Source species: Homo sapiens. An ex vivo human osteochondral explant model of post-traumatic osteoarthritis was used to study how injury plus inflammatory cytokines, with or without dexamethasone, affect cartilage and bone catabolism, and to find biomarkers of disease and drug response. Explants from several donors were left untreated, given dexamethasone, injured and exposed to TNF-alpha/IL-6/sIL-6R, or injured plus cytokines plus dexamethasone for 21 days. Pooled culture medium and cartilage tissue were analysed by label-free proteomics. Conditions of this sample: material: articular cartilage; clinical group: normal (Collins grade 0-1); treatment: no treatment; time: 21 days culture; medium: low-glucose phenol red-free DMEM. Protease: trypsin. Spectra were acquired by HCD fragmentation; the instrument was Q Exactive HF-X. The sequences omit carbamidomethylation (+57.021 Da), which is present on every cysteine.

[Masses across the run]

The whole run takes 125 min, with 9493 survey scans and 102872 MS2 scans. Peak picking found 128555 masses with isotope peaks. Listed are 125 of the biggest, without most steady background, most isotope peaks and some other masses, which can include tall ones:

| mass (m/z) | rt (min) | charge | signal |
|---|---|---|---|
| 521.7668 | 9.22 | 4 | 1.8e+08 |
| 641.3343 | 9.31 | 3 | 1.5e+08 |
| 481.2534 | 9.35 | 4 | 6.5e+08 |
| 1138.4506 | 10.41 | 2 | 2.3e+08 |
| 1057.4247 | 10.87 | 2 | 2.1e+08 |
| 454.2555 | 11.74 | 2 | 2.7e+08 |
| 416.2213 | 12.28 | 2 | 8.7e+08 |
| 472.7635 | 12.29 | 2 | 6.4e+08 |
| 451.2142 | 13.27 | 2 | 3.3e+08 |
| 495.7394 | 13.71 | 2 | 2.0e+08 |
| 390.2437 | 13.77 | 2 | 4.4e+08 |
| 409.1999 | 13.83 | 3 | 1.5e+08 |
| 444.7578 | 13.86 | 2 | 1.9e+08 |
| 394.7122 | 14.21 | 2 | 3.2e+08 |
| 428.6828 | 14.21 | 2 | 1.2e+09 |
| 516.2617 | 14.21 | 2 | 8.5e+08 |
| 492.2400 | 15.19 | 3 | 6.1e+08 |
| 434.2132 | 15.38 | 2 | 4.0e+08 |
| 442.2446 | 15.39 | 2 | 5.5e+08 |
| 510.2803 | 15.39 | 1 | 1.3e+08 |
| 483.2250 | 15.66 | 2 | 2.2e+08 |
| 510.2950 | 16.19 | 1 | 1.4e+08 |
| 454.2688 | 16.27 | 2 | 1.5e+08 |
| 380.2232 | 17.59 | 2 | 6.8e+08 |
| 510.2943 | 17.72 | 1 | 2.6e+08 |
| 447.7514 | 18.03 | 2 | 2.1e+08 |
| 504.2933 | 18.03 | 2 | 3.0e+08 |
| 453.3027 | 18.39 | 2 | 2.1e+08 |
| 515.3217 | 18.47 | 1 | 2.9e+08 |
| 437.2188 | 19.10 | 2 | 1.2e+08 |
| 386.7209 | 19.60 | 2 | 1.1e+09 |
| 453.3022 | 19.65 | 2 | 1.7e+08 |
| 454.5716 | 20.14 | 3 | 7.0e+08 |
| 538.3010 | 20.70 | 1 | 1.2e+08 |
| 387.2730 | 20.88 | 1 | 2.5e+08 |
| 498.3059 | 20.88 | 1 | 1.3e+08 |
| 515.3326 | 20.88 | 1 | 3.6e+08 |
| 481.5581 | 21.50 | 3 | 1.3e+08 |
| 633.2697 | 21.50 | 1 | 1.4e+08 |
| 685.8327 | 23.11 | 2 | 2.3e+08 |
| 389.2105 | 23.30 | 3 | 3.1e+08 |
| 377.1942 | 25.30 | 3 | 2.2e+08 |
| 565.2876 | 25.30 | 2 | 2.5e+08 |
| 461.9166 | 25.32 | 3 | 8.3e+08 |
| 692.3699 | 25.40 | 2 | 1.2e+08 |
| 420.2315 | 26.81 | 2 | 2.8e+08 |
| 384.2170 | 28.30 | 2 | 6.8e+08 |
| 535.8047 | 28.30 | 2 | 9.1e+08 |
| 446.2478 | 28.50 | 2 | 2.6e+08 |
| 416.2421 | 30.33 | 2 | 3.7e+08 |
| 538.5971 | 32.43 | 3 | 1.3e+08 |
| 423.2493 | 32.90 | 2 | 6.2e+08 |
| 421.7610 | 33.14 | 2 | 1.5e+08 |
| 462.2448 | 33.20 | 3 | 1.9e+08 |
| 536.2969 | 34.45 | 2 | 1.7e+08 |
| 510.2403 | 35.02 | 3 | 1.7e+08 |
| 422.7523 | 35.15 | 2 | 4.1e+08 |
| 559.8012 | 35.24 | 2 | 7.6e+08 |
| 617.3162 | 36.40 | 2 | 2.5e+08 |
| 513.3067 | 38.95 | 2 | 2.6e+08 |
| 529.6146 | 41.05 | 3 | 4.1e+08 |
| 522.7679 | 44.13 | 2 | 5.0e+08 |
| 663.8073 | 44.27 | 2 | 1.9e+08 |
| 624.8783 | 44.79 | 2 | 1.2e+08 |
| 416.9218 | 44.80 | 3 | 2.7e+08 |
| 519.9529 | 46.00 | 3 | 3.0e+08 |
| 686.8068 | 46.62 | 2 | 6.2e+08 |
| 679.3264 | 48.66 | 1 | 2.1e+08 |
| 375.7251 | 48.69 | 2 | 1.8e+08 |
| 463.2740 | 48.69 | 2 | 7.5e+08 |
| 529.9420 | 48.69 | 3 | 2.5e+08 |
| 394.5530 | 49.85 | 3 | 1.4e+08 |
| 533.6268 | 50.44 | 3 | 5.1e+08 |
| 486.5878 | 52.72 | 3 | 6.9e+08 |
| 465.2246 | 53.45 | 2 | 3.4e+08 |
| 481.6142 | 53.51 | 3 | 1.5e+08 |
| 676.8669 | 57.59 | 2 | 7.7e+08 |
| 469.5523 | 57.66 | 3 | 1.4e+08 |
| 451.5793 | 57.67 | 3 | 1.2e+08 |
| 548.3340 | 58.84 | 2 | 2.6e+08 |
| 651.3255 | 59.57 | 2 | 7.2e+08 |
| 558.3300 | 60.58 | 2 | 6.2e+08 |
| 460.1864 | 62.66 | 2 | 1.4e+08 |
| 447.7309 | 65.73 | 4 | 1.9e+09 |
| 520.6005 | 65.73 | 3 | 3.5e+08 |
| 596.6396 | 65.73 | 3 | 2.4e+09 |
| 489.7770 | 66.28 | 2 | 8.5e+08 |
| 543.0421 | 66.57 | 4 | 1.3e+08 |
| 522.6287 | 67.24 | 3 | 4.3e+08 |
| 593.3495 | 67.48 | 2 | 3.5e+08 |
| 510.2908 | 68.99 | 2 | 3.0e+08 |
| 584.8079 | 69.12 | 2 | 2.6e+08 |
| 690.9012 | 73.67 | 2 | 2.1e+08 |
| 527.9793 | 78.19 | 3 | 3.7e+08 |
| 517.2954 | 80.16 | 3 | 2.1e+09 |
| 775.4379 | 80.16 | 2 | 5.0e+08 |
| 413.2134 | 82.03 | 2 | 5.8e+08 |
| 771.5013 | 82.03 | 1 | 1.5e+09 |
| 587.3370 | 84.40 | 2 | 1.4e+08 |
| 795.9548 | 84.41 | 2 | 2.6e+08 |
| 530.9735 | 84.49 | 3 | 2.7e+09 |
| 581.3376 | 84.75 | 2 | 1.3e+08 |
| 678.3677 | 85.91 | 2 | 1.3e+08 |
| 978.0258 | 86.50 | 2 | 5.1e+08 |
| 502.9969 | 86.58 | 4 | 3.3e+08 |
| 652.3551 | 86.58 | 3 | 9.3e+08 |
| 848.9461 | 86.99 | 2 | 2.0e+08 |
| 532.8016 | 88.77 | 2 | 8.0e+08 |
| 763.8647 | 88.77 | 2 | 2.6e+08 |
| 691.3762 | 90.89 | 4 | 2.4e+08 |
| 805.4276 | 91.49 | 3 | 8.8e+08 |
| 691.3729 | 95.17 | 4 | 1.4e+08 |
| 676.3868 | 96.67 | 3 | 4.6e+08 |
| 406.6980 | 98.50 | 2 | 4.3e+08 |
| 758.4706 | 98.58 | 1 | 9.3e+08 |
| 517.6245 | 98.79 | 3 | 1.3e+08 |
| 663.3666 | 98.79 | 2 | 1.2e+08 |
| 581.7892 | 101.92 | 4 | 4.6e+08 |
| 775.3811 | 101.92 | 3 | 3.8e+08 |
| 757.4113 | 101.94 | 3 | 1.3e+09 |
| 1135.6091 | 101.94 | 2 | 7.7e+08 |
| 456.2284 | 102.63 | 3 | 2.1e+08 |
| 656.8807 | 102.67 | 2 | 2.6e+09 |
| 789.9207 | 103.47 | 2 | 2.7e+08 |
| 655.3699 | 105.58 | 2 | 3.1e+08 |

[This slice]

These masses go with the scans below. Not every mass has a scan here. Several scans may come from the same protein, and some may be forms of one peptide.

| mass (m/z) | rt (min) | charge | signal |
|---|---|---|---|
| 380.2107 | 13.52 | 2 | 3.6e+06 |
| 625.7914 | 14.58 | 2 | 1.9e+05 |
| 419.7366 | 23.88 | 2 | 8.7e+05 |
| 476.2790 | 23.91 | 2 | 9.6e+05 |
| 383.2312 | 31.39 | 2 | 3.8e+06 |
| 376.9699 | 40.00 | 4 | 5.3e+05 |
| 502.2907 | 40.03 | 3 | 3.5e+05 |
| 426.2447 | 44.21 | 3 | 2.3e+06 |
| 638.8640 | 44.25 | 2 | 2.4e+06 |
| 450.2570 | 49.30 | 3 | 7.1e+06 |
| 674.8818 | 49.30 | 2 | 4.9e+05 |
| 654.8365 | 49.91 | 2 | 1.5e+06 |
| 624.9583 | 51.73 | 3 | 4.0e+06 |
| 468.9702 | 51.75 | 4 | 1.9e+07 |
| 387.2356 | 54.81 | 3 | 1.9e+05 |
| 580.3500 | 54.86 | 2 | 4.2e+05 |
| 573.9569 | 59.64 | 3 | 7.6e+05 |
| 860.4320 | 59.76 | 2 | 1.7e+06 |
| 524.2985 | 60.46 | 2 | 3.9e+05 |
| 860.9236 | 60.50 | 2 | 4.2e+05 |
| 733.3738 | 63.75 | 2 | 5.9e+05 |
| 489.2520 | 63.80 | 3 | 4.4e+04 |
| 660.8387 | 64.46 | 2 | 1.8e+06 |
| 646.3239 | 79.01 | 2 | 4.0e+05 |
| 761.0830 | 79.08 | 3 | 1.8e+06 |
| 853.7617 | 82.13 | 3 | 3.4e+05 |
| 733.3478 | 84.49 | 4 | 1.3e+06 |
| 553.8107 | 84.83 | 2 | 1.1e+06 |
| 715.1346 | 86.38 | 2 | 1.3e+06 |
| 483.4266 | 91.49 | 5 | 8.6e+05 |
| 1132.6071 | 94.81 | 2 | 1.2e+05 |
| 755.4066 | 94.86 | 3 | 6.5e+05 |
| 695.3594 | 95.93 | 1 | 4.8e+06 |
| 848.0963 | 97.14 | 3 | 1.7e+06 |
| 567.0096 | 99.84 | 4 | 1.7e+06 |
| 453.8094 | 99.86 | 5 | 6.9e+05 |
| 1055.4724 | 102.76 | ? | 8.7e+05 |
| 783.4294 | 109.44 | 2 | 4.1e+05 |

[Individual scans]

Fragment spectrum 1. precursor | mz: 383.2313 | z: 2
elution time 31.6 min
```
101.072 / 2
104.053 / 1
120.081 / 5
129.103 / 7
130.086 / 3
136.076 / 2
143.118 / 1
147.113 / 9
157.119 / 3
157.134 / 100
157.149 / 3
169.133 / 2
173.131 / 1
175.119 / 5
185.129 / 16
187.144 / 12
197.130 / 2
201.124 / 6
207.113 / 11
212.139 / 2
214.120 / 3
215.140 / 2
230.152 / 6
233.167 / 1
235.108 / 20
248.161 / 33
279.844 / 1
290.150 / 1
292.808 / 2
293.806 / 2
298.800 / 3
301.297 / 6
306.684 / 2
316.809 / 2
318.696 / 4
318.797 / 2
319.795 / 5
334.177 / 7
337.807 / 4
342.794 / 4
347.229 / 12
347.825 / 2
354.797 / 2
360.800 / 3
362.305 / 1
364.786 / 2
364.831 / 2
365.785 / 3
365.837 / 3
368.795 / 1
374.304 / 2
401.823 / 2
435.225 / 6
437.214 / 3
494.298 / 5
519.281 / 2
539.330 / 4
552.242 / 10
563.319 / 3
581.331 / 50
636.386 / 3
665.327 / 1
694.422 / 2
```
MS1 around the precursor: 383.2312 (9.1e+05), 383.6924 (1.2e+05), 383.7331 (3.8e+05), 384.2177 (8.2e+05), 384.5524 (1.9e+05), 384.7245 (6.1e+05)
Proposed peptide: AISFVTK (99%)
Protein: Vitrin (VIT, Q6UXI7)
Peak annotations: 120.081 (F immonium), 129.103 (y1-18), 130.086 (y1-17), 147.113 (y1), 157.134 (a2), 173.131 (IS-28 internal), 185.129 (b2), 201.124 (IS internal), 207.113 (SF-28 internal), 230.152 (y2-18), 235.108 (SF internal), 248.161 (y2), 334.177 (SFV internal), 347.229 (y3), 435.225 (SFVT internal), 494.298 (y4), 563.319 (y5-18), 581.331 (y5)

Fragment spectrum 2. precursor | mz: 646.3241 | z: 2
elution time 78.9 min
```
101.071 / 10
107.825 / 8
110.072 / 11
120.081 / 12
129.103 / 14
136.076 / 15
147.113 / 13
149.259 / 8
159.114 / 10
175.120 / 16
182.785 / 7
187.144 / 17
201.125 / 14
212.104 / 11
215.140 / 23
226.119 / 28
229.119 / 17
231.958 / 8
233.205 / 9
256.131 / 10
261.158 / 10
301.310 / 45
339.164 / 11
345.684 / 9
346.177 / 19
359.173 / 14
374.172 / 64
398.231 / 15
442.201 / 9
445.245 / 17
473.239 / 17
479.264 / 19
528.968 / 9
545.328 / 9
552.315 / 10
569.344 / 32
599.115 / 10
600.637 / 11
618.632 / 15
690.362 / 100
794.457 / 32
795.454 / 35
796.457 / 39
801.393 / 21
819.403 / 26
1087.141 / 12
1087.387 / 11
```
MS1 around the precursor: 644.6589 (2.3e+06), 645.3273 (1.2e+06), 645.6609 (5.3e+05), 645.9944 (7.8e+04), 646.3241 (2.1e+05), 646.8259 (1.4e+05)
Proposed peptide: [Gln->pyro-Glu]-QYVVEPNFANK (99%)
Protein: Vitrin (VIT, Q6UXI7)
Peak annotations: 101.071 (Q immonium), 120.081 (F immonium), 129.103 (y1-18), 136.076 (Y immonium), 147.113 (y1), 261.158 (y2), 345.684 (y6^2+), 346.177 (a3), 359.173 (PNF internal), 374.172 (b3), 445.245 (a4), 473.239 (b4), 479.264 (y4), 690.362 (y6), 801.393 (y7-18), 819.403 (y7)

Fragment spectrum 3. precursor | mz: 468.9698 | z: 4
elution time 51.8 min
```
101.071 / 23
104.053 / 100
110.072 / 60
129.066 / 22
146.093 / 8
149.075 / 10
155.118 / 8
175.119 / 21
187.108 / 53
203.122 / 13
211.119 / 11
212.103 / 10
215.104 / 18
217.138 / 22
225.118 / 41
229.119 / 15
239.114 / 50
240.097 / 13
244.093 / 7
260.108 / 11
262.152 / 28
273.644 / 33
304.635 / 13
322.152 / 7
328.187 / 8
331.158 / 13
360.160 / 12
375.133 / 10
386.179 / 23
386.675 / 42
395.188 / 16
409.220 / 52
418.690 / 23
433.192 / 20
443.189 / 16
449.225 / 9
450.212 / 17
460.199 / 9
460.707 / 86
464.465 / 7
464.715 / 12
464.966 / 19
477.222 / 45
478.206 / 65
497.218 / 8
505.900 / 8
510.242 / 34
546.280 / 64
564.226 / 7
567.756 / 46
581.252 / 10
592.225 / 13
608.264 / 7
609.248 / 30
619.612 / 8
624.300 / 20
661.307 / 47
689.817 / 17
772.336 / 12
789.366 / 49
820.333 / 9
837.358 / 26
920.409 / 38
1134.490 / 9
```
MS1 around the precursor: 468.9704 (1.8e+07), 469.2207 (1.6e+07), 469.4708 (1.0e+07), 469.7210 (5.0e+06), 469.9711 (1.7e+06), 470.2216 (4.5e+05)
Proposed peptide: QQTHMLDVMQDHFSR (99%)
Protein: Clusterin (CLU, P10909)
Peak annotations: 101.071 (a1), 104.053 (M immonium), 110.072 (H immonium), 175.119 (y1), 187.108 (DV-28 internal), 215.104 (DV internal), 229.119 (LD internal), 239.114 (b2-18), 240.097 (b2-17), 244.093 (QD internal), 260.108 (MQ internal), 262.152 (y2), 273.644 (y4^2+), 304.635 (b5-18^2+), 322.152 (y5-18^2+), 328.187 (LDV internal), 331.158 (y5^2+), 360.160 (MLD internal), 375.133 (MQD internal), 386.179 (y6-18^2+), 386.675 (y6-17^2+), 395.188 (y6^2+), 409.220 (y3), 418.690 (b7-18^2+), 460.707 (y7^2+), 464.465 (parent-18^4+), 464.715 (parent-17^4+), 464.966 (parent-17^4+ isotope), 478.206 (b4-17), 497.218 (HMLD internal), 505.900 (y12^3+), 510.242 (y8^2+), 546.280 (y4), 567.756 (y9^2+), 608.264 (b5-18), 609.248 (b5-17), 624.300 (y10^2+), 661.307 (y5), 689.817 (y11^2+), 772.336 (y6-17), 789.366 (y6), 837.358 (b7-17), 920.409 (y7)

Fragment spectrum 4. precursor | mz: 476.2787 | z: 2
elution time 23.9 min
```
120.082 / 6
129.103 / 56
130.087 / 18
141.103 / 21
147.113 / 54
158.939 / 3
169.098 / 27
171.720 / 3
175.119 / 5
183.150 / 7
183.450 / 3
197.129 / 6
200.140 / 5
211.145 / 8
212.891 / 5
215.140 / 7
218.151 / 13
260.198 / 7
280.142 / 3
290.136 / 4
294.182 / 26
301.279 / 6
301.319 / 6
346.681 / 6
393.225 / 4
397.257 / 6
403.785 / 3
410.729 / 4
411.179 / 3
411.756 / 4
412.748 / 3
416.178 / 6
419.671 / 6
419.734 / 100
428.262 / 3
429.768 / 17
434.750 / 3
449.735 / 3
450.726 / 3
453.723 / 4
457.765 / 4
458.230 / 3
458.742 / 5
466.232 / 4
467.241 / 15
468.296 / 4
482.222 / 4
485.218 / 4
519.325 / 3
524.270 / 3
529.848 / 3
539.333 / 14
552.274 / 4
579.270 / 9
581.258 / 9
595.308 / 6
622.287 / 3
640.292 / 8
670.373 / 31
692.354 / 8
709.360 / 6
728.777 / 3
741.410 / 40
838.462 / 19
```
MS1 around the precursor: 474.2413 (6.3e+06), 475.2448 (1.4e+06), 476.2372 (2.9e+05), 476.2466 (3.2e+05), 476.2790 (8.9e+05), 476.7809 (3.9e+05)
Proposed peptide: IPAMAAHLK (99%)
Protein: Vitrin (VIT, Q6UXI7)
Peak annotations: 129.103 (y1-18), 130.087 (y1-17), 141.103 (PA-28 internal), 147.113 (y1), 169.098 (PA internal), 183.150 (a2), 211.145 (b2), 260.198 (y2), 280.142 (AAH internal), 346.681 (b7^2+), 393.225 (AAHL internal), 397.257 (y3), 411.179 (MAAH internal), 419.734 (y8^2+), 468.296 (y4), 539.333 (y5), 579.270 (PAMAAH internal), 670.373 (y6), 692.354 (b7), 741.410 (y7), 838.462 (y8)

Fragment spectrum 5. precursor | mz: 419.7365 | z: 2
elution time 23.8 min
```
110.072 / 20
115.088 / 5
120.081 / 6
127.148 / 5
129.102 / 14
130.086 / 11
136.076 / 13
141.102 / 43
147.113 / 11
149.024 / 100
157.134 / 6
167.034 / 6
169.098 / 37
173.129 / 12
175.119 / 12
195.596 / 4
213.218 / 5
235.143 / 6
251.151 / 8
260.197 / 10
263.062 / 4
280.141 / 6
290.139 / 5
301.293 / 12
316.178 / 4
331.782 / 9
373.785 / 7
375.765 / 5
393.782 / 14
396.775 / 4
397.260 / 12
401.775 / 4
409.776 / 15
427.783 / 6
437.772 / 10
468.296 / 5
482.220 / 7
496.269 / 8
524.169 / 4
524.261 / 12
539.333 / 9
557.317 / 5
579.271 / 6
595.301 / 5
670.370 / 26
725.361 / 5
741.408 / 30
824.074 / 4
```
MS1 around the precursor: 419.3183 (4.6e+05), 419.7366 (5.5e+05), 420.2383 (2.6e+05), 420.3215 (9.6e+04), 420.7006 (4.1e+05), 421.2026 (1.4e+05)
Against scan 4, this peptide measures about 113.08 Da lighter. The two peak together, so the shorter may have broken off the longer in the ion source. Shared peaks include scan 4's y1, y2, y3, y4, y5, y6 and y7. Moved by the same mass, divided by the ion's charge: that scan's b7 to 579.271 (b6 here), b7^2+ to 290.139 (b6^2+ here).
Proposed peptide: PAMAAHLK (99%)
Protein: Vitrin (VIT, Q6UXI7)
Peak annotations: 110.072 (H immonium), 129.102 (y1-18), 130.086 (y1-17), 141.102 (a2), 147.113 (y1), 169.098 (b2), 260.197 (y2), 280.141 (AAH internal), 290.139 (b6^2+), 397.260 (y3), 468.296 (y4), 539.333 (y5), 579.271 (b6), 670.370 (y6), 741.408 (y7)

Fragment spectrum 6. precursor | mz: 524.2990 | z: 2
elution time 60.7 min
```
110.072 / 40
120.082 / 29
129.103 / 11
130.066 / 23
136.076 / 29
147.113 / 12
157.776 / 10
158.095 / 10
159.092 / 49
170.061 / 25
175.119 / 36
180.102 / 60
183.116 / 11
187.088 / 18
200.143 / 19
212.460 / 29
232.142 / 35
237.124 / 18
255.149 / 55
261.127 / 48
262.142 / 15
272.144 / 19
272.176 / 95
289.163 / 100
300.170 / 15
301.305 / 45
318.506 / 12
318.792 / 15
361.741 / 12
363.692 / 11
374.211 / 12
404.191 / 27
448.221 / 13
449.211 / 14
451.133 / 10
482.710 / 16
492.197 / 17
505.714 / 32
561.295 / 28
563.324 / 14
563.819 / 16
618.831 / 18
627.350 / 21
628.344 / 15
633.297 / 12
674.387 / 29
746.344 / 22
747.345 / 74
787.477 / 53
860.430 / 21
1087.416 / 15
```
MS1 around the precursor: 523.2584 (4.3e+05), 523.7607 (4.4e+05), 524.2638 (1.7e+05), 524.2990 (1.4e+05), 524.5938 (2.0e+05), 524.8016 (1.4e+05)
Proposed peptide: LM[Oxidation]ILITDGR (99%)
Protein: Vitrin (VIT, Q6UXI7)
Peak annotations: 158.095 (y1-17), 175.119 (y1), 232.142 (y2), 261.127 (b2), 272.144 (y5-18^2+), 374.211 (b3), 448.221 (y4), 561.295 (y5), 674.387 (y6), 787.477 (y7)

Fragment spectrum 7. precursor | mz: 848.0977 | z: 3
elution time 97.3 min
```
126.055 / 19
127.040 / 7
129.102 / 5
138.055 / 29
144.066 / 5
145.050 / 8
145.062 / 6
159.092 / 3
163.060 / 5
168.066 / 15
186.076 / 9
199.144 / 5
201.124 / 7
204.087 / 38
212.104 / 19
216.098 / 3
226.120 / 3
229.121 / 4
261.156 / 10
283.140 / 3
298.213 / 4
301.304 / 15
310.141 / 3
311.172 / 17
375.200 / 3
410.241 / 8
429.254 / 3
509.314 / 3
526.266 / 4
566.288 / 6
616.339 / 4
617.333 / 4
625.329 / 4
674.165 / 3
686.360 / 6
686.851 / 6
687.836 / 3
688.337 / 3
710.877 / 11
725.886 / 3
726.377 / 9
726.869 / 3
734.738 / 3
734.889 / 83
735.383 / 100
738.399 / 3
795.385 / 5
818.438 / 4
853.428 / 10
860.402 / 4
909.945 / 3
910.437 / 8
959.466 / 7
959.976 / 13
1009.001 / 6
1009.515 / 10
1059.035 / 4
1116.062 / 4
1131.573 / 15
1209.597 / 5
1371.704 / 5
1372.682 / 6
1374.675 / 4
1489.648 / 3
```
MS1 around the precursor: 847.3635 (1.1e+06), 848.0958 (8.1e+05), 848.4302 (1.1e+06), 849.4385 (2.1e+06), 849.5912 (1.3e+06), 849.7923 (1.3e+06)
Proposed peptide: SGAPNVVVVMVDGWPTDKVEEASR (90%)
Protein: Vitrin (VIT, Q6UXI7)
Peak annotations: 145.062 (b2), 159.092 (W immonium), 216.098 (b3), 526.266 (b6), 566.288 (y10^2+), 625.329 (b7), 687.836 (y12^2+), 688.337 (y12^2+ isotope), 818.438 (y7), 860.402 (y15^2+), 909.945 (y16^2+), 959.466 (y17^2+), 959.976 (y17^2+ isotope), 1009.001 (y18^2+), 1131.573 (y10), 1374.675 (y12)

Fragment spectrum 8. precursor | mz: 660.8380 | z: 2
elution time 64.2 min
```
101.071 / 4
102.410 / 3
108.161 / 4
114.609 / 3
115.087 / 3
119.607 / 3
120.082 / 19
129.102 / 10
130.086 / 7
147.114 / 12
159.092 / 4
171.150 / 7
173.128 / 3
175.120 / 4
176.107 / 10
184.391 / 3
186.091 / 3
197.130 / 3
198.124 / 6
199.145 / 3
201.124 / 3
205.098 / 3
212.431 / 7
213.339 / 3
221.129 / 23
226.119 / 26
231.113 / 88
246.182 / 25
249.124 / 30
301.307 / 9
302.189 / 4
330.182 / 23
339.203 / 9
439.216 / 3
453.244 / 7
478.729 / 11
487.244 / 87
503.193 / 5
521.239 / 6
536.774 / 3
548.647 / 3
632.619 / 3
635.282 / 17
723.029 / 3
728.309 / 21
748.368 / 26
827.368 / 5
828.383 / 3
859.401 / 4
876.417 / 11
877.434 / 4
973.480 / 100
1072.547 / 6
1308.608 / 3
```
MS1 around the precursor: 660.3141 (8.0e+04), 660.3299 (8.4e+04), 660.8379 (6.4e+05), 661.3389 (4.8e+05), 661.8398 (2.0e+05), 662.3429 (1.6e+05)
Proposed peptide: FTVPQINCDVK (99%)
Protein: Vitrin (VIT, Q6UXI7)
Peak annotations: 101.071 (Q immonium), 120.082 (F immonium), 129.102 (y1-18), 130.086 (y1-17), 147.114 (y1), 173.128 (TV-28 internal), 197.130 (VP internal), 198.124 (PQ-28 internal), 201.124 (TV internal), 221.129 (a2), 226.119 (PQ internal), 231.113 (b2-18), 246.182 (y2), 249.124 (b2), 330.182 (b3-18), 339.203 (PQI internal), 453.244 (PQIN internal), 478.729 (y8-17^2+), 487.244 (y8^2+), 503.193 (INCD internal), 521.239 (y4), 536.774 (y9^2+), 635.282 (y5), 728.309 (PQINCD internal), 748.368 (y6), 859.401 (y7-17), 973.480 (y8), 1072.547 (y9)

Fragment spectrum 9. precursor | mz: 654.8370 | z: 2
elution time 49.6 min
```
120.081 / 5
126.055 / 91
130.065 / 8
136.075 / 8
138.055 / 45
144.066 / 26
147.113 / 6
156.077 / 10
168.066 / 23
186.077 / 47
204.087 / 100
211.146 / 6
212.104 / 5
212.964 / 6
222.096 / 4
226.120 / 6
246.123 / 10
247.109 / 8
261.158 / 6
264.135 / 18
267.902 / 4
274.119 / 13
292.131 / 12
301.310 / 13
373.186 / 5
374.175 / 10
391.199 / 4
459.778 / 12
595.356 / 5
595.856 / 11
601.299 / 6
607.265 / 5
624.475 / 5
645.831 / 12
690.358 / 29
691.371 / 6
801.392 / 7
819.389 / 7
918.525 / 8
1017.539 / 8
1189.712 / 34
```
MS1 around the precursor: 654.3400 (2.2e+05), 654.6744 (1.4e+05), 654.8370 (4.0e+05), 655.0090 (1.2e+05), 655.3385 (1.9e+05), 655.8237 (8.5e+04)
Compared with scan 2, this peptide measures about 17.03 Da heavier. The peaks in common include that scan's y1, y2 and y6. Shifted by that mass: scan 2's b3 to 391.199.
Proposed peptide: QYVVEPNFANK (99%)
Protein: Vitrin (VIT, Q6UXI7)
Peak annotations: 120.081 (F immonium), 136.075 (Y immonium), 147.113 (y1), 261.158 (y2), 264.135 (a2), 274.119 (b2-18), 292.131 (b2), 373.186 (b3-18), 374.175 (b3-17), 391.199 (b3), 601.299 (b5-18), 645.831 (parent-18^2+), 690.358 (y6), 801.392 (y7-18), 1017.539 (y9)

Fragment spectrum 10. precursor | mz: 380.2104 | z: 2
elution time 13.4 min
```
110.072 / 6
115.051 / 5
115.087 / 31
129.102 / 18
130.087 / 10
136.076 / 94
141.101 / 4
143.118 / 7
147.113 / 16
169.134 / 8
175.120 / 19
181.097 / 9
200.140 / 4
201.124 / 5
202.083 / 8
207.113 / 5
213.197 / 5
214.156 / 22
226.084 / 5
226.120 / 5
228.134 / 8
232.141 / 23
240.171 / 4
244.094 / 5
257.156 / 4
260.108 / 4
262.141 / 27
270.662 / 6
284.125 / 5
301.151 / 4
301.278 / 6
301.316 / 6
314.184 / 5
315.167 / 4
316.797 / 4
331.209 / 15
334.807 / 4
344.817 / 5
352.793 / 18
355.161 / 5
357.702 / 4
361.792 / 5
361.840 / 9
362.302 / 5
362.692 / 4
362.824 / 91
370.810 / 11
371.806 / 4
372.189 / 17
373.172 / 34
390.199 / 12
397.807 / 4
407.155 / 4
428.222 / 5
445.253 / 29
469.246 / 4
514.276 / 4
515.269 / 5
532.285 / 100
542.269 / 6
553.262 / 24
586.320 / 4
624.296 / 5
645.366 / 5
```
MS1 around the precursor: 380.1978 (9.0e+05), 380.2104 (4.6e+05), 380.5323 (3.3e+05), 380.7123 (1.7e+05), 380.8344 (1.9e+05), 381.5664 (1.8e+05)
Proposed peptide: GGLSNVGR (99%)
Protein: Vitrin (VIT, Q6UXI7)
Peak annotations: 115.051 (b2), 175.120 (y1), 200.140 (a3), 228.134 (b3), 232.141 (y2), 301.151 (SNV internal), 314.184 (y3-17), 315.167 (b4), 331.209 (y3), 372.189 (GLSN internal), 428.222 (y4-17), 445.253 (y4), 514.276 (y5-18), 532.285 (y5), 645.366 (y6)

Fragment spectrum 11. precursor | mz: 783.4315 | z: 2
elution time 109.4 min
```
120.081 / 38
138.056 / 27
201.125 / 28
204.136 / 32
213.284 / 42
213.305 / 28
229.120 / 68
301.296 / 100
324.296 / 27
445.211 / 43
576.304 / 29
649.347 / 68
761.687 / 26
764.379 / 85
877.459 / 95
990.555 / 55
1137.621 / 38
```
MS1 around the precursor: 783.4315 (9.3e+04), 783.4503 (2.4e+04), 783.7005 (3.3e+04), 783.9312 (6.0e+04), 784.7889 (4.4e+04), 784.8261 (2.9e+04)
Proposed peptide: IDLSFLIDGSTSIGK (99%)
Protein: Vitrin (VIT, Q6UXI7)
Peak annotations: 120.081 (F immonium), 201.125 (a2), 204.136 (y2), 229.120 (b2), 576.304 (b5), 649.347 (y7), 764.379 (y8), 877.459 (y9), 990.555 (y10), 1137.621 (y11)

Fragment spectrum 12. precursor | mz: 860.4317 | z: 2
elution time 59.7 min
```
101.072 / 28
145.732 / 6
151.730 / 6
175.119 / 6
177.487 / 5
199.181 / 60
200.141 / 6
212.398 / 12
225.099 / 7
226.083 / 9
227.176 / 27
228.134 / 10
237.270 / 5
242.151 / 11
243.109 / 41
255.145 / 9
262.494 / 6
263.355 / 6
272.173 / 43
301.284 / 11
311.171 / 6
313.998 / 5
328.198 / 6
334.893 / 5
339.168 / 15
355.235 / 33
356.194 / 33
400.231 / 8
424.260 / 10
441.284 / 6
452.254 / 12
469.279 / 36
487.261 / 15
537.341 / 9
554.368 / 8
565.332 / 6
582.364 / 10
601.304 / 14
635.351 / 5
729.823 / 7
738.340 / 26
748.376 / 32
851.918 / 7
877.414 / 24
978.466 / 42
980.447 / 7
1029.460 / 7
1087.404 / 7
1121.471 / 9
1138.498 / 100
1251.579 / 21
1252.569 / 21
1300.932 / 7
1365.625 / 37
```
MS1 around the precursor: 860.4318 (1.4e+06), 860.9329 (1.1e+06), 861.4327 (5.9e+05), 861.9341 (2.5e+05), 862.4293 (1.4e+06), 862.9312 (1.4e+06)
Proposed peptide: IIQNICTEFNSQPR (99%)
Protein: Vitrin (VIT, Q6UXI7)
Peak annotations: 101.072 (Q immonium), 175.119 (y1), 199.181 (a2), 200.141 (NI-28 internal), 227.176 (b2), 228.134 (NI internal), 242.151 (IQ internal), 243.109 (QN internal), 255.145 (y2-17), 272.173 (y2), 355.235 (b3), 356.194 (IQN internal), 400.231 (y3), 441.284 (a4), 452.254 (b4-17), 469.279 (b4), 487.261 (y4), 554.368 (a5), 565.332 (b5-17), 582.364 (b5), 601.304 (y5), 738.340 (y12-18^2+), 748.376 (y6), 851.918 (parent-17^2+), 877.414 (y7), 978.466 (y8), 1121.471 (y9-17), 1138.498 (y9), 1251.579 (y10), 1365.625 (y11)

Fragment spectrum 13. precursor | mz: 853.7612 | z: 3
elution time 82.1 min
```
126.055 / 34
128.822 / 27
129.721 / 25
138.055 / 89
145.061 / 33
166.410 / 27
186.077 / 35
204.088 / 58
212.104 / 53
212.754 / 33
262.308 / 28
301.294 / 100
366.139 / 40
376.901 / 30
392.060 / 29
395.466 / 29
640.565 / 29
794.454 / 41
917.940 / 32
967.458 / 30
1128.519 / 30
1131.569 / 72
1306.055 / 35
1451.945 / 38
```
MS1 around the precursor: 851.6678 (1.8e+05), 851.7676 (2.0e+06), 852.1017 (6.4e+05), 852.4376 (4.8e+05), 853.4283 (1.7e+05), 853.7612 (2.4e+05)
Proposed peptide: SGAPNVVVVM[Oxidation]VDGWPTDKVEEASR via the M+1 peak (50%)
Protein: Vitrin (VIT, Q6UXI7), if the peptide is right
Peak annotations: 145.061 (b2), 917.940 (y16^2+), 967.458 (y17^2+), 1131.569 (y10)

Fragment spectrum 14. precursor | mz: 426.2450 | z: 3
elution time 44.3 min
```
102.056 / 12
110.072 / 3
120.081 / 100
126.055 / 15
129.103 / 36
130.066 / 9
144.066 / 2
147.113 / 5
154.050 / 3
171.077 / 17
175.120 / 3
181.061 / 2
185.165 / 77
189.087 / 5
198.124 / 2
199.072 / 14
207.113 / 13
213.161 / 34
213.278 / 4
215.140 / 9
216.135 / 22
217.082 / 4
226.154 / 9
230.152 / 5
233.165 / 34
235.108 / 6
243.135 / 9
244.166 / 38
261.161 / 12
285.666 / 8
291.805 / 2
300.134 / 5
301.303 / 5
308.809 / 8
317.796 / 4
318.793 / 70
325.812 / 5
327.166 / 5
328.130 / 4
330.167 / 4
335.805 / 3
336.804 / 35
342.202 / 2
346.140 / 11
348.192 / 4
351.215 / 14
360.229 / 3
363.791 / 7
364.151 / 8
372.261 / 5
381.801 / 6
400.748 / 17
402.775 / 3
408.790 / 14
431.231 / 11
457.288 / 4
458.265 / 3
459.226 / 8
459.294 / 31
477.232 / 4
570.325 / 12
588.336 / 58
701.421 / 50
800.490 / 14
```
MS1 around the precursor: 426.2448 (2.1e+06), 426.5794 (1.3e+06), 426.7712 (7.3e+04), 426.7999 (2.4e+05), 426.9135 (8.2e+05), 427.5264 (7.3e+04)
Proposed peptide: ESFIVLESKPK (99%)
Protein: Vitrin (VIT, Q6UXI7)
Peak annotations: 102.056 (a1), 120.081 (F immonium), 129.103 (y1-18), 147.113 (y1), 185.165 (IV-28 internal), 189.087 (a2), 198.124 (SK-18 internal), 199.072 (b2-18), 207.113 (SF-28 internal), 213.161 (IV internal), 215.140 (LE-28 internal), 216.135 (SK internal), 217.082 (b2), 226.154 (y2-18), 230.152 (y4^2+), 233.165 (FI-28 internal), 235.108 (SF internal), 243.135 (LE internal), 244.166 (y2), 261.161 (FI internal), 285.666 (y5-18^2+), 330.167 (LES internal), 342.202 (VLE internal), 346.140 (b3-18), 348.192 (SFI internal), 351.215 (y6^2+), 360.229 (FIV internal), 364.151 (b3), 372.261 (y3), 400.748 (y7^2+), 457.288 (y8^2+), 458.265 (LESK internal), 459.226 (b4-18), 459.294 (y4), 477.232 (b4), 570.325 (y5-18), 588.336 (y5), 701.421 (y6), 800.490 (y7)

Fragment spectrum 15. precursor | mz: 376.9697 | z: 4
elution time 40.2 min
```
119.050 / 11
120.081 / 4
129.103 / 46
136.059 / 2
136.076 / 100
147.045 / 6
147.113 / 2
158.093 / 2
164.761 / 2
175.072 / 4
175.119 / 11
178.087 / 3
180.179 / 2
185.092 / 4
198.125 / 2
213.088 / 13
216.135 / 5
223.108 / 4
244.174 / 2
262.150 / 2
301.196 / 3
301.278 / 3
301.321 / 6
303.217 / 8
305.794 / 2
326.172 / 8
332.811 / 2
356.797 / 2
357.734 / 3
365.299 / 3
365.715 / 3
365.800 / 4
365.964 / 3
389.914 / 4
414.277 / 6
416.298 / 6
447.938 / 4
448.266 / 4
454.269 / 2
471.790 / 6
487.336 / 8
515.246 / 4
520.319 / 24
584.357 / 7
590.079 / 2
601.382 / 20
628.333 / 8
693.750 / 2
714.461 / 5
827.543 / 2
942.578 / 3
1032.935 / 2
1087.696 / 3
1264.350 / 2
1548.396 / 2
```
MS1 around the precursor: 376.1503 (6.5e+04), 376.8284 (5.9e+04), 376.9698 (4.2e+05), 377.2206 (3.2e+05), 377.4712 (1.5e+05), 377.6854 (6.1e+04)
Proposed peptide: YSSKPDILNAIKR (99%)
Protein: Vitrin (VIT, Q6UXI7)
Peak annotations: 136.076 (Y immonium), 158.093 (y1-17), 175.072 (SS internal), 175.119 (y1), 185.092 (PD-28 internal), 198.125 (SK-18 internal), 213.088 (PD internal), 216.135 (SK internal), 223.108 (a2), 244.174 (y4^2+), 301.196 (y5^2+), 303.217 (y2), 326.172 (PDI internal), 357.734 (y6^2+), 389.914 (y10^3+), 414.277 (y7^2+), 416.298 (y3), 447.938 (y12^3+), 454.269 (KPDI internal), 471.790 (y8^2+), 487.336 (y4), 520.319 (y9^2+), 584.357 (y10^2+), 601.382 (y5), 714.461 (y6), 827.543 (y7), 942.578 (y8)

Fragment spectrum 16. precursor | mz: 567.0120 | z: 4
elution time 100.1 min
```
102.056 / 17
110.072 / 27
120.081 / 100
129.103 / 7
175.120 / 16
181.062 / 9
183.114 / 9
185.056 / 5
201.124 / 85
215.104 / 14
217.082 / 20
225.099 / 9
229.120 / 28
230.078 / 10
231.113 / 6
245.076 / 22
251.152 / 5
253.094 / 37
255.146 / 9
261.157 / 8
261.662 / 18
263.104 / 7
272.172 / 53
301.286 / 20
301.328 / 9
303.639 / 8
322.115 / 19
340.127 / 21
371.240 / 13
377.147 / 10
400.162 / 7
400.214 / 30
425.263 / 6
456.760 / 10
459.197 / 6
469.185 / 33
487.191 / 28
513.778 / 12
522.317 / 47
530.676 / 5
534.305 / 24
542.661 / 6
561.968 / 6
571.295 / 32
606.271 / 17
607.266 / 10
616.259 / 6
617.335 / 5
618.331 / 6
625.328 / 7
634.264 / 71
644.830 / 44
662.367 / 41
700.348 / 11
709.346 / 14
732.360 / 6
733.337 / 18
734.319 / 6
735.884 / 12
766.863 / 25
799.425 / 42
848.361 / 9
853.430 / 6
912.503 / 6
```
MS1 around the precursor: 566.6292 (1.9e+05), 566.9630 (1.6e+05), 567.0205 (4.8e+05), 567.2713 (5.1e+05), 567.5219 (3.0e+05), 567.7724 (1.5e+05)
Proposed peptide: DHSFFVDEFDNLHQYVPR (90%)
Protein: Vitrin (VIT, Q6UXI7)
Peak annotations: 102.056 (E immonium), 110.072 (H immonium), 120.081 (F immonium), 175.120 (y1), 215.104 (VD internal), 217.082 (DE-28 internal), 225.099 (a2), 230.078 (DN internal), 245.076 (DE internal), 251.152 (LH internal), 253.094 (b2), 255.146 (y2-17), 263.104 (FD internal), 272.172 (y2), 322.115 (b3-18), 340.127 (b3), 371.240 (y3), 377.147 (FDN internal), 400.214 (y6^2+), 456.760 (y7^2+), 459.197 (a4), 469.185 (b4-18), 487.191 (b4), 513.778 (y8^2+), 534.305 (y4), 571.295 (y9^2+), 606.271 (a5), 616.259 (b5-18), 634.264 (b5), 644.830 (y10^2+), 662.367 (y5), 700.348 (y11-18^2+), 709.346 (y11^2+), 733.337 (b6), 766.863 (y12^2+), 799.425 (y6), 848.361 (b7), 912.503 (y7)

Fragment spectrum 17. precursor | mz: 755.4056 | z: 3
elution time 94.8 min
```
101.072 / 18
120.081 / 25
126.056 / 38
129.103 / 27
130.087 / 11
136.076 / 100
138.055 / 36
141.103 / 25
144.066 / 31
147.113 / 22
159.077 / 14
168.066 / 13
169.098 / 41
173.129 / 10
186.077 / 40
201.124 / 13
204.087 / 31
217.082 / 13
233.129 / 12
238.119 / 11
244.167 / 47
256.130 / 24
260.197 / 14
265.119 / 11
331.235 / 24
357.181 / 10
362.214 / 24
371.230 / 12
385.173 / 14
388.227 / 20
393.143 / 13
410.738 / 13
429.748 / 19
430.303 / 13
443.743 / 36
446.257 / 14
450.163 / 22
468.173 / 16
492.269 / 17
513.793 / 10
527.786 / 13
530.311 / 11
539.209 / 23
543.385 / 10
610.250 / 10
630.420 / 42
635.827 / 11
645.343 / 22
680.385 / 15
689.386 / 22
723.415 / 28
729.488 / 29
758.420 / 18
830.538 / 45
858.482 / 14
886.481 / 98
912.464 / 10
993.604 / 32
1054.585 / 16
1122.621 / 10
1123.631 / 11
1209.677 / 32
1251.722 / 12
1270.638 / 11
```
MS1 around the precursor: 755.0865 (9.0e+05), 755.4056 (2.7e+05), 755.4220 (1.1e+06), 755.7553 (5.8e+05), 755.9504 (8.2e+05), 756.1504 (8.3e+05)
Proposed peptide: [Gln->pyro-Glu]-QDPSGAAFQKPVGADVSLGLVPK (90%)
Protein: Vitrin (VIT, Q6UXI7)
Peak annotations: 101.072 (Q immonium), 120.081 (F immonium), 129.103 (y1-18), 130.087 (y1-17), 147.113 (y1), 244.167 (y2), 393.143 (b4-18), 450.163 (b5-18), 468.173 (b5), 539.209 (b6), 610.250 (b7), 1251.722 (y13)

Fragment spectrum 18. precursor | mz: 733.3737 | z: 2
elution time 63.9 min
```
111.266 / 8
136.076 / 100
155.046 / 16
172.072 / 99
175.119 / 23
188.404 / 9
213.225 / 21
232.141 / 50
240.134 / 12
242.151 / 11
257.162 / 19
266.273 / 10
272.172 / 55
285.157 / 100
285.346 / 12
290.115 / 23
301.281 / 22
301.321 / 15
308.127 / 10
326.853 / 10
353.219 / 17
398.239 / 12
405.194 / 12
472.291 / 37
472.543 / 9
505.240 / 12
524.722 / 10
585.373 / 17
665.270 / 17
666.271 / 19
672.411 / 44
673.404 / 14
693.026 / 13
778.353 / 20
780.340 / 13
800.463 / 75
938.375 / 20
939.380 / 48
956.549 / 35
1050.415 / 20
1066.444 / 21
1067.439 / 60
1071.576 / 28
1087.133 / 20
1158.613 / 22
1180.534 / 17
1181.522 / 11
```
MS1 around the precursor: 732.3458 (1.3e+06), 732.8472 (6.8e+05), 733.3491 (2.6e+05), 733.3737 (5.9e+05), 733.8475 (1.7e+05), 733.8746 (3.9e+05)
Proposed peptide: GSYSN[Deamidated]GVQSLSLPR (99%)
Protein: Vitrin (VIT, Q6UXI7)
Peak annotations: 136.076 (Y immonium), 175.119 (y1), 272.172 (y2), 285.157 (GVQ internal), 290.115 (b3-18), 308.127 (b3), 472.291 (y4), 585.373 (y5), 666.271 (b7), 672.411 (y6), 800.463 (y7), 956.549 (y9), 1071.576 (y10), 1158.613 (y11)

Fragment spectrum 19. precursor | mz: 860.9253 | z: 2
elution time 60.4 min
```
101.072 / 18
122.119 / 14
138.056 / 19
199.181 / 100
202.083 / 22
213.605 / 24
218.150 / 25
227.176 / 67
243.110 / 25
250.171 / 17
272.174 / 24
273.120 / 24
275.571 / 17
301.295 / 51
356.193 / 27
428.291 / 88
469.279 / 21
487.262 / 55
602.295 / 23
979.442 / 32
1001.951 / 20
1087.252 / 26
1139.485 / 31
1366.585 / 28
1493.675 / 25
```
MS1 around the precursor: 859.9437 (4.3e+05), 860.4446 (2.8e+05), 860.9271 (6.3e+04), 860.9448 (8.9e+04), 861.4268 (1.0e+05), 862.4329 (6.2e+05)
Against scan 12, the neutral mass is about 0.99 Da heavier. The peaks in common include scan 12's b2, b4, y2 and y4. Shifted by that mass: that scan's y5 to 602.295, y8 to 979.442, y9 to 1139.485, y11 to 1366.585.
Proposed peptide: IIQNICTEFN[Deamidated]SQPR (98%)
Protein: Vitrin (VIT, Q6UXI7)
Peak annotations: 101.072 (Q immonium), 199.181 (a2), 227.176 (b2), 243.110 (QN internal), 272.174 (y2), 356.193 (IQN internal), 469.279 (b4), 487.262 (y4), 602.295 (y5), 979.442 (y8), 1139.485 (y9), 1366.585 (y11)

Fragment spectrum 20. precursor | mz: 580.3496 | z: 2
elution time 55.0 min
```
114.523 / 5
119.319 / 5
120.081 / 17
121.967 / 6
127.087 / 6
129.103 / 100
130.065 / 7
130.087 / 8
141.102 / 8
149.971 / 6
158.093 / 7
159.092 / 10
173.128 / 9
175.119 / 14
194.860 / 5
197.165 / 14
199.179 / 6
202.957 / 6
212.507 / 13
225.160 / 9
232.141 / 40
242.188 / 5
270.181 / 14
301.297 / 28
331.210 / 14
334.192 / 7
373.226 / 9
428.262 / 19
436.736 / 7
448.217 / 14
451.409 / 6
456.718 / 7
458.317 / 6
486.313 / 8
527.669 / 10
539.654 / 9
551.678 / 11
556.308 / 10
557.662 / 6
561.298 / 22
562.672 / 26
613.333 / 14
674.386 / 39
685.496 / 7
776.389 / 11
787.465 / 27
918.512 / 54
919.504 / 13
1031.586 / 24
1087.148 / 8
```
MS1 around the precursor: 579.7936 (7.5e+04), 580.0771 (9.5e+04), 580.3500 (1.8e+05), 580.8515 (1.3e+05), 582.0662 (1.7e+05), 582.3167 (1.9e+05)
Relative to scan 6, this peptide measures about 112.10 Da heavier. Recurring here: that scan's y1, y2, y4, y5, y6 and y7. Shifted by that mass: scan 6's b2 to 373.226 (b3 here), b3 to 486.313 (b4 here).
Proposed peptide: KLMILITDGR (99%)
Protein: Vitrin (VIT, Q6UXI7)
Peak annotations: 158.093 (y1-17), 175.119 (y1), 225.160 (b2-17), 232.141 (y2), 242.188 (b2), 373.226 (b3), 448.217 (y4), 458.317 (a4), 486.313 (b4), 561.298 (y5), 674.386 (y6), 787.465 (y7), 918.512 (y8), 1031.586 (y9)

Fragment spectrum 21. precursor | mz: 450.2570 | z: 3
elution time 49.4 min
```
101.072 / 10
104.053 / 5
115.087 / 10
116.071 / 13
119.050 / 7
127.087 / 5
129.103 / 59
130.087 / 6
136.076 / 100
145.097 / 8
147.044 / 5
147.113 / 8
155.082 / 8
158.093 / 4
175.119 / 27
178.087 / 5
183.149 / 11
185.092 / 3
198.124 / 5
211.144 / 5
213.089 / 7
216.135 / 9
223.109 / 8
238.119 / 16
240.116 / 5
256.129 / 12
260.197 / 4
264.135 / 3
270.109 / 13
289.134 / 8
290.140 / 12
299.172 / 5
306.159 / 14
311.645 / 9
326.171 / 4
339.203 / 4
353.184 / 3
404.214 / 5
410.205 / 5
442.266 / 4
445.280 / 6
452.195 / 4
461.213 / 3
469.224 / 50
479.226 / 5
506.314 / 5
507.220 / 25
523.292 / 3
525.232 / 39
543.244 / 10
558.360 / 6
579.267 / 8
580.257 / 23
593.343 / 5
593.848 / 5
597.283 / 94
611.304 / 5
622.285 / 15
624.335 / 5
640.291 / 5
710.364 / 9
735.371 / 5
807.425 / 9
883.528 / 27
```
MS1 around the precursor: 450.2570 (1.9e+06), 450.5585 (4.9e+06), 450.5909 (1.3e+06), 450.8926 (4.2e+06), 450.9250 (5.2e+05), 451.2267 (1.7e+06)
Against scan 15, this peptide measures about 156.10 Da lighter. Moved by the same mass, divided by the ion's charge: that scan's y2 to 147.113 (y1 here), y3 to 260.197 (y2 here), y5 to 445.280 (y4 here), y6 to 558.360 (y5 here), y9^2+ to 442.266 (y8^2+ here).
Proposed peptide: YSSKPDILNAIK (99%)
Protein: Vitrin (VIT, Q6UXI7)
Peak annotations: 129.103 (y1-18), 130.087 (y1-17), 136.076 (Y immonium), 147.113 (y1), 223.109 (a2), 260.197 (y2), 299.172 (LNA internal), 326.171 (PDI internal), 442.266 (y8^2+), 445.280 (y4), 506.314 (y9^2+), 558.360 (y5), 593.343 (y11^2+), 593.848 (y11^2+ isotope), 624.335 (PDILNA internal), 883.528 (y8)

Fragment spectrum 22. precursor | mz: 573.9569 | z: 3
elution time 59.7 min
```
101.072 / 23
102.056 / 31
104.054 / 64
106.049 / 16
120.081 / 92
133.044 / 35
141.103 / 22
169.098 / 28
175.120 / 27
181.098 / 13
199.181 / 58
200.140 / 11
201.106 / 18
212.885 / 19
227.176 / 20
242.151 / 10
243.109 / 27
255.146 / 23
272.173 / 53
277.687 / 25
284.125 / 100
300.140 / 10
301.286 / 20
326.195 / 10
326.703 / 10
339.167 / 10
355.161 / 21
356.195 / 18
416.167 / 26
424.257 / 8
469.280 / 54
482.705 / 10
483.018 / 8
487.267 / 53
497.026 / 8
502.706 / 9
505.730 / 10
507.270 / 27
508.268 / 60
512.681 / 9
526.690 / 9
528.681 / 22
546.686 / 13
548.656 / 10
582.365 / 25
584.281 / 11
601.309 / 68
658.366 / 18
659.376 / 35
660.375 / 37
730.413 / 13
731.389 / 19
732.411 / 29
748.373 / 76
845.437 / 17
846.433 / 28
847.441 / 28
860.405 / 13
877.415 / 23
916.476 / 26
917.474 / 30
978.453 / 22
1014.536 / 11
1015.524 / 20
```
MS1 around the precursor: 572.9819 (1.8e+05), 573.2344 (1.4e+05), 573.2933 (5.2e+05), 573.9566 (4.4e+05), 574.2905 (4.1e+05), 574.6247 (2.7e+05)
Same neutral mass as scan 12, in a different charge state and at about the same time. Shared peaks include that scan's b5, y1, y2, y4, y5, y6, y7 and y8.
Proposed peptide: IIQNICTEFNSQPR (99%)
Protein: Vitrin (VIT, Q6UXI7)
Peak annotations: 101.072 (Q immonium), 102.056 (E immonium), 120.081 (F immonium), 133.044 (C(cam) immonium), 175.120 (y1), 199.181 (a2), 227.176 (b2), 255.146 (y2-17), 272.173 (y2), 356.195 (IQN internal), 469.280 (b4), 487.267 (y4), 582.365 (b5), 584.281 (y5-17), 601.309 (y5), 748.373 (y6), 860.405 (y7-17), 877.415 (y7), 978.453 (y8)

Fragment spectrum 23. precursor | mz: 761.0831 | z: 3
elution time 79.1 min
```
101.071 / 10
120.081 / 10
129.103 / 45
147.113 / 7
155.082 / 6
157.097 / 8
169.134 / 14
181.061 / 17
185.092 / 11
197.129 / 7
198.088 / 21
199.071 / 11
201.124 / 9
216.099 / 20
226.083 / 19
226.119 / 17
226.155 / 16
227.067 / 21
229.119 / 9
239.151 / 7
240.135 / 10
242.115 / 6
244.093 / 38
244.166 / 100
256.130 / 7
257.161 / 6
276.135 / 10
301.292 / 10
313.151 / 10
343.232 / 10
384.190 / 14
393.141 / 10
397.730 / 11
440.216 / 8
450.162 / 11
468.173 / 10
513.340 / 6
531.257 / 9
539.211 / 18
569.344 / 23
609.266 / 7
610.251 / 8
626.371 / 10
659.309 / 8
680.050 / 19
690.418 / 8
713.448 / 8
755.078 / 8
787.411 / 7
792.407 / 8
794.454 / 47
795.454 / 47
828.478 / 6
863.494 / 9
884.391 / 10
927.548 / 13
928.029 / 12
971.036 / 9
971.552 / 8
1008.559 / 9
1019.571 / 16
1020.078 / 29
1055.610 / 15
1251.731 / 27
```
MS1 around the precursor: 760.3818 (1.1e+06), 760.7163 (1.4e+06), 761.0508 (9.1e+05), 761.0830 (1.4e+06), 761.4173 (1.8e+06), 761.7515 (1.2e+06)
Relative to scan 17, this peptide measures about 17.03 Da heavier. Shared peaks include that scan's y1, y2 and y13.
Proposed peptide: QDPSGAAFQKPVGADVSLGLVPK (99%)
Protein: Vitrin (VIT, Q6UXI7)
Peak annotations: 101.071 (a1), 120.081 (F immonium), 129.103 (y1-18), 147.113 (y1), 157.097 (VG internal), 169.134 (PV-28 internal), 185.092 (PS internal), 197.129 (PV internal), 201.124 (SL internal), 216.099 (a2), 226.083 (b2-18), 226.155 (y2-18), 227.067 (b2-17), 242.115 (PSG internal), 244.093 (b2), 244.166 (y2), 257.161 (QK internal), 276.135 (FQ internal), 313.151 (a3), 343.232 (y3), 384.190 (PSGAA internal), 440.216 (PVGAD internal), 468.173 (b5-17), 513.340 (y5), 531.257 (PSGAAF internal), 539.211 (b6-17), 609.266 (b7-18), 610.251 (b7-17), 626.371 (y13^2+), 680.050 (y21^3+), 690.418 (y14^2+), 713.448 (y7), 755.078 (parent-18^3+), 863.494 (y17^2+), 884.391 (b9-18), 927.548 (y9), 971.036 (y20^2+), 1019.571 (y21^2+), 1020.078 (y21^2+ isotope), 1055.610 (y11), 1251.731 (y13)

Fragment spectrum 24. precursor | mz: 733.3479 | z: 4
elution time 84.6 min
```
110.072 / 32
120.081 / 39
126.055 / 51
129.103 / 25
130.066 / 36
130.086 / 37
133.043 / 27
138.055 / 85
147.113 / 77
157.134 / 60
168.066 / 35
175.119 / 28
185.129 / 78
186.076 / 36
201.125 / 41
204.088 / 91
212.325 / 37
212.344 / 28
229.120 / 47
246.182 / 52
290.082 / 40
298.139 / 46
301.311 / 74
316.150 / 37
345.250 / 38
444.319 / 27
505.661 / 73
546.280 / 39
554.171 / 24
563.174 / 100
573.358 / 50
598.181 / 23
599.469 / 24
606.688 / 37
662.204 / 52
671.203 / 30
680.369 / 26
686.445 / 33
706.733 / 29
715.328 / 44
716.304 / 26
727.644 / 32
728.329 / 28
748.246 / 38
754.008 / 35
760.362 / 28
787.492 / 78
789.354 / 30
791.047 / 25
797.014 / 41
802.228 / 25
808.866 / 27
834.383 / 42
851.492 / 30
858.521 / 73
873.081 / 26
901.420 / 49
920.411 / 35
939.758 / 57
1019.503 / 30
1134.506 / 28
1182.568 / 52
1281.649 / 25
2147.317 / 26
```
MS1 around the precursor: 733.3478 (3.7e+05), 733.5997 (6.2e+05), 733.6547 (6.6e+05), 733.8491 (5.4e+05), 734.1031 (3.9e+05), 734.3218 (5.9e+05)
Proposed peptide: IDSLLEN[Deamidated]DRQQTHMLDVMQDHFSR via the M+1 peak (65%) / IDSLLENDRQ[Deamidated]QTHMLDVMQDHFSR via the M+1 peak (15%)
Protein: Clusterin (CLU, P10909), if the peptide is right
Peak annotations, assuming the first: 110.072 (H immonium), 120.081 (F immonium), 175.119 (y1), 201.125 (a2), 229.120 (b2), 298.139 (b3-18), 316.150 (b3), 546.280 (y4), 715.328 (y17^3+), 789.354 (y6), 808.866 (y13^2+), 834.383 (y20^3+), 901.420 (b8), 920.411 (y7), 1134.506 (y9)

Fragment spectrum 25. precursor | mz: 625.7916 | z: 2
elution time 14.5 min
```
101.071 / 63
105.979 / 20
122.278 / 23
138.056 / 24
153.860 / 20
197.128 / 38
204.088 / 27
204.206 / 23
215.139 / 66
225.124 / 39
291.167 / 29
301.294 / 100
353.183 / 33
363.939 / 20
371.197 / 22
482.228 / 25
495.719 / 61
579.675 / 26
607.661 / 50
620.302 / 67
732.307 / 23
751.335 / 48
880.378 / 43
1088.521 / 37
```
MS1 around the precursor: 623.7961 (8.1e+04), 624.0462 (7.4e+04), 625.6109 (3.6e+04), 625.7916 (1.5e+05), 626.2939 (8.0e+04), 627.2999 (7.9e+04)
Proposed peptide: ELQEMSNQGSK (90%)
Protein: Clusterin (CLU, P10909)
Peak annotations: 101.071 (Q immonium), 215.139 (a2), 225.124 (b2-18), 291.167 (y3), 353.183 (b3-18), 371.197 (b3), 482.228 (b4-18), 495.719 (y9-18^2+), 620.302 (y6), 751.335 (y7), 880.378 (y8)

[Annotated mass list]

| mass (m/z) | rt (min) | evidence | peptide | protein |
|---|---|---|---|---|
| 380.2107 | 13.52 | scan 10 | GGLSNVGR | VIT |
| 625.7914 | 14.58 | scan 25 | ELQEMSNQGSK | CLU |
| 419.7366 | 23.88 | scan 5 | PAMAAHLK | VIT |
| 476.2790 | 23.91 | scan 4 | IPAMAAHLK | VIT |
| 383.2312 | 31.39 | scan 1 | AISFVTK | VIT |
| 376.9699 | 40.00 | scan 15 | YSSKPDILNAIKR | VIT |
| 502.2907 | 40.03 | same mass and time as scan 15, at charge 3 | YSSKPDILNAIKR | VIT |
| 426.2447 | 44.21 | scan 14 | ESFIVLESKPK | VIT |
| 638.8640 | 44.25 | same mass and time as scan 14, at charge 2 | ESFIVLESKPK | VIT |
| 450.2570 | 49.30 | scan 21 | YSSKPDILNAIK | VIT |
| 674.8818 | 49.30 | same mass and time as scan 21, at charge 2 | YSSKPDILNAIK | VIT |
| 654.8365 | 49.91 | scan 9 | QYVVEPNFANK | VIT |
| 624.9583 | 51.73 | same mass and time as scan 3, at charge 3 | QQTHMLDVMQDHFSR | CLU |
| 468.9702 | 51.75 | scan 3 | QQTHMLDVMQDHFSR | CLU |
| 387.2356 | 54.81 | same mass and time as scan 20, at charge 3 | KLMILITDGR | VIT |
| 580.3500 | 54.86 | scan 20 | KLMILITDGR | VIT |
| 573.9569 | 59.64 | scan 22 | IIQNICTEFNSQPR | VIT |
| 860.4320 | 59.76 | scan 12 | IIQNICTEFNSQPR | VIT |
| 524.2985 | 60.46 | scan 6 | LM[Oxidation]ILITDGR | VIT |
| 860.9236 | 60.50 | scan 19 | IIQNICTEFN[Deamidated]SQPR | VIT |
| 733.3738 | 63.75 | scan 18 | GSYSN[Deamidated]GVQSLSLPR | VIT |
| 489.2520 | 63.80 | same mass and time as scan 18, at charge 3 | GSYSN[Deamidated]GVQSLSLPR | VIT |
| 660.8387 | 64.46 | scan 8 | FTVPQINCDVK | VIT |
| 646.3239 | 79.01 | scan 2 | [Gln->pyro-Glu]-QYVVEPNFANK | VIT |
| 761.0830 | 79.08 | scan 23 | QDPSGAAFQKPVGADVSLGLVPK | VIT |
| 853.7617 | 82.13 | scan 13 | SGAPNVVVVM[Oxidation]VDGWPTDKVEEASR via the M+1 peak (uncertain) | VIT, if the peptide is right |
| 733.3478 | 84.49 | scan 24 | IDSLLEN[Deamidated]DRQQTHMLDVMQDHFSR via the M+1 peak (uncertain) | CLU, if the peptide is right |
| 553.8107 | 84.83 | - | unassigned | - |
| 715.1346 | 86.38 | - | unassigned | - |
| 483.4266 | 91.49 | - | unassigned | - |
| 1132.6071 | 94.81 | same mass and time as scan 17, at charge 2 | [Gln->pyro-Glu]-QDPSGAAFQKPVGADVSLGLVPK | VIT |
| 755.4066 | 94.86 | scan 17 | [Gln->pyro-Glu]-QDPSGAAFQKPVGADVSLGLVPK | VIT |
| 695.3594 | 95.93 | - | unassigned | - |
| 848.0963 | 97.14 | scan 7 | SGAPNVVVVMVDGWPTDKVEEASR | VIT |
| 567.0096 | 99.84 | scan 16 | DHSFFVDEFDNLHQYVPR | VIT |
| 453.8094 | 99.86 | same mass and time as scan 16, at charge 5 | DHSFFVDEFDNLHQYVPR | VIT |
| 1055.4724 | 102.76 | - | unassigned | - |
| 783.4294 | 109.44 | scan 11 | IDLSFLIDGSTSIGK | VIT |

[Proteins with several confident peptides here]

- Scans 1, 2, 4, 5, 6, 7, 8, 9, 10, 11, 12, 14, 15, 16, 17, 18, 19, 20, 21, 22 and 23: 17 peptides of Vitrin (VIT, Q6UXI7). These scans cover residues 39-49, 115-128, 131-141, 250-272, 292-306, 367-381, 392-415, 438-448, 552-564, 595-604, 611-619 and 646-677 of its 678 residues. Scan 13 may belong here too.
- Scans 3 and 25: 2 peptides of Clusterin (CLU, P10909). These scans cover residues 30-40 and 168-182 of its 449 residues. Scan 24 may belong here too.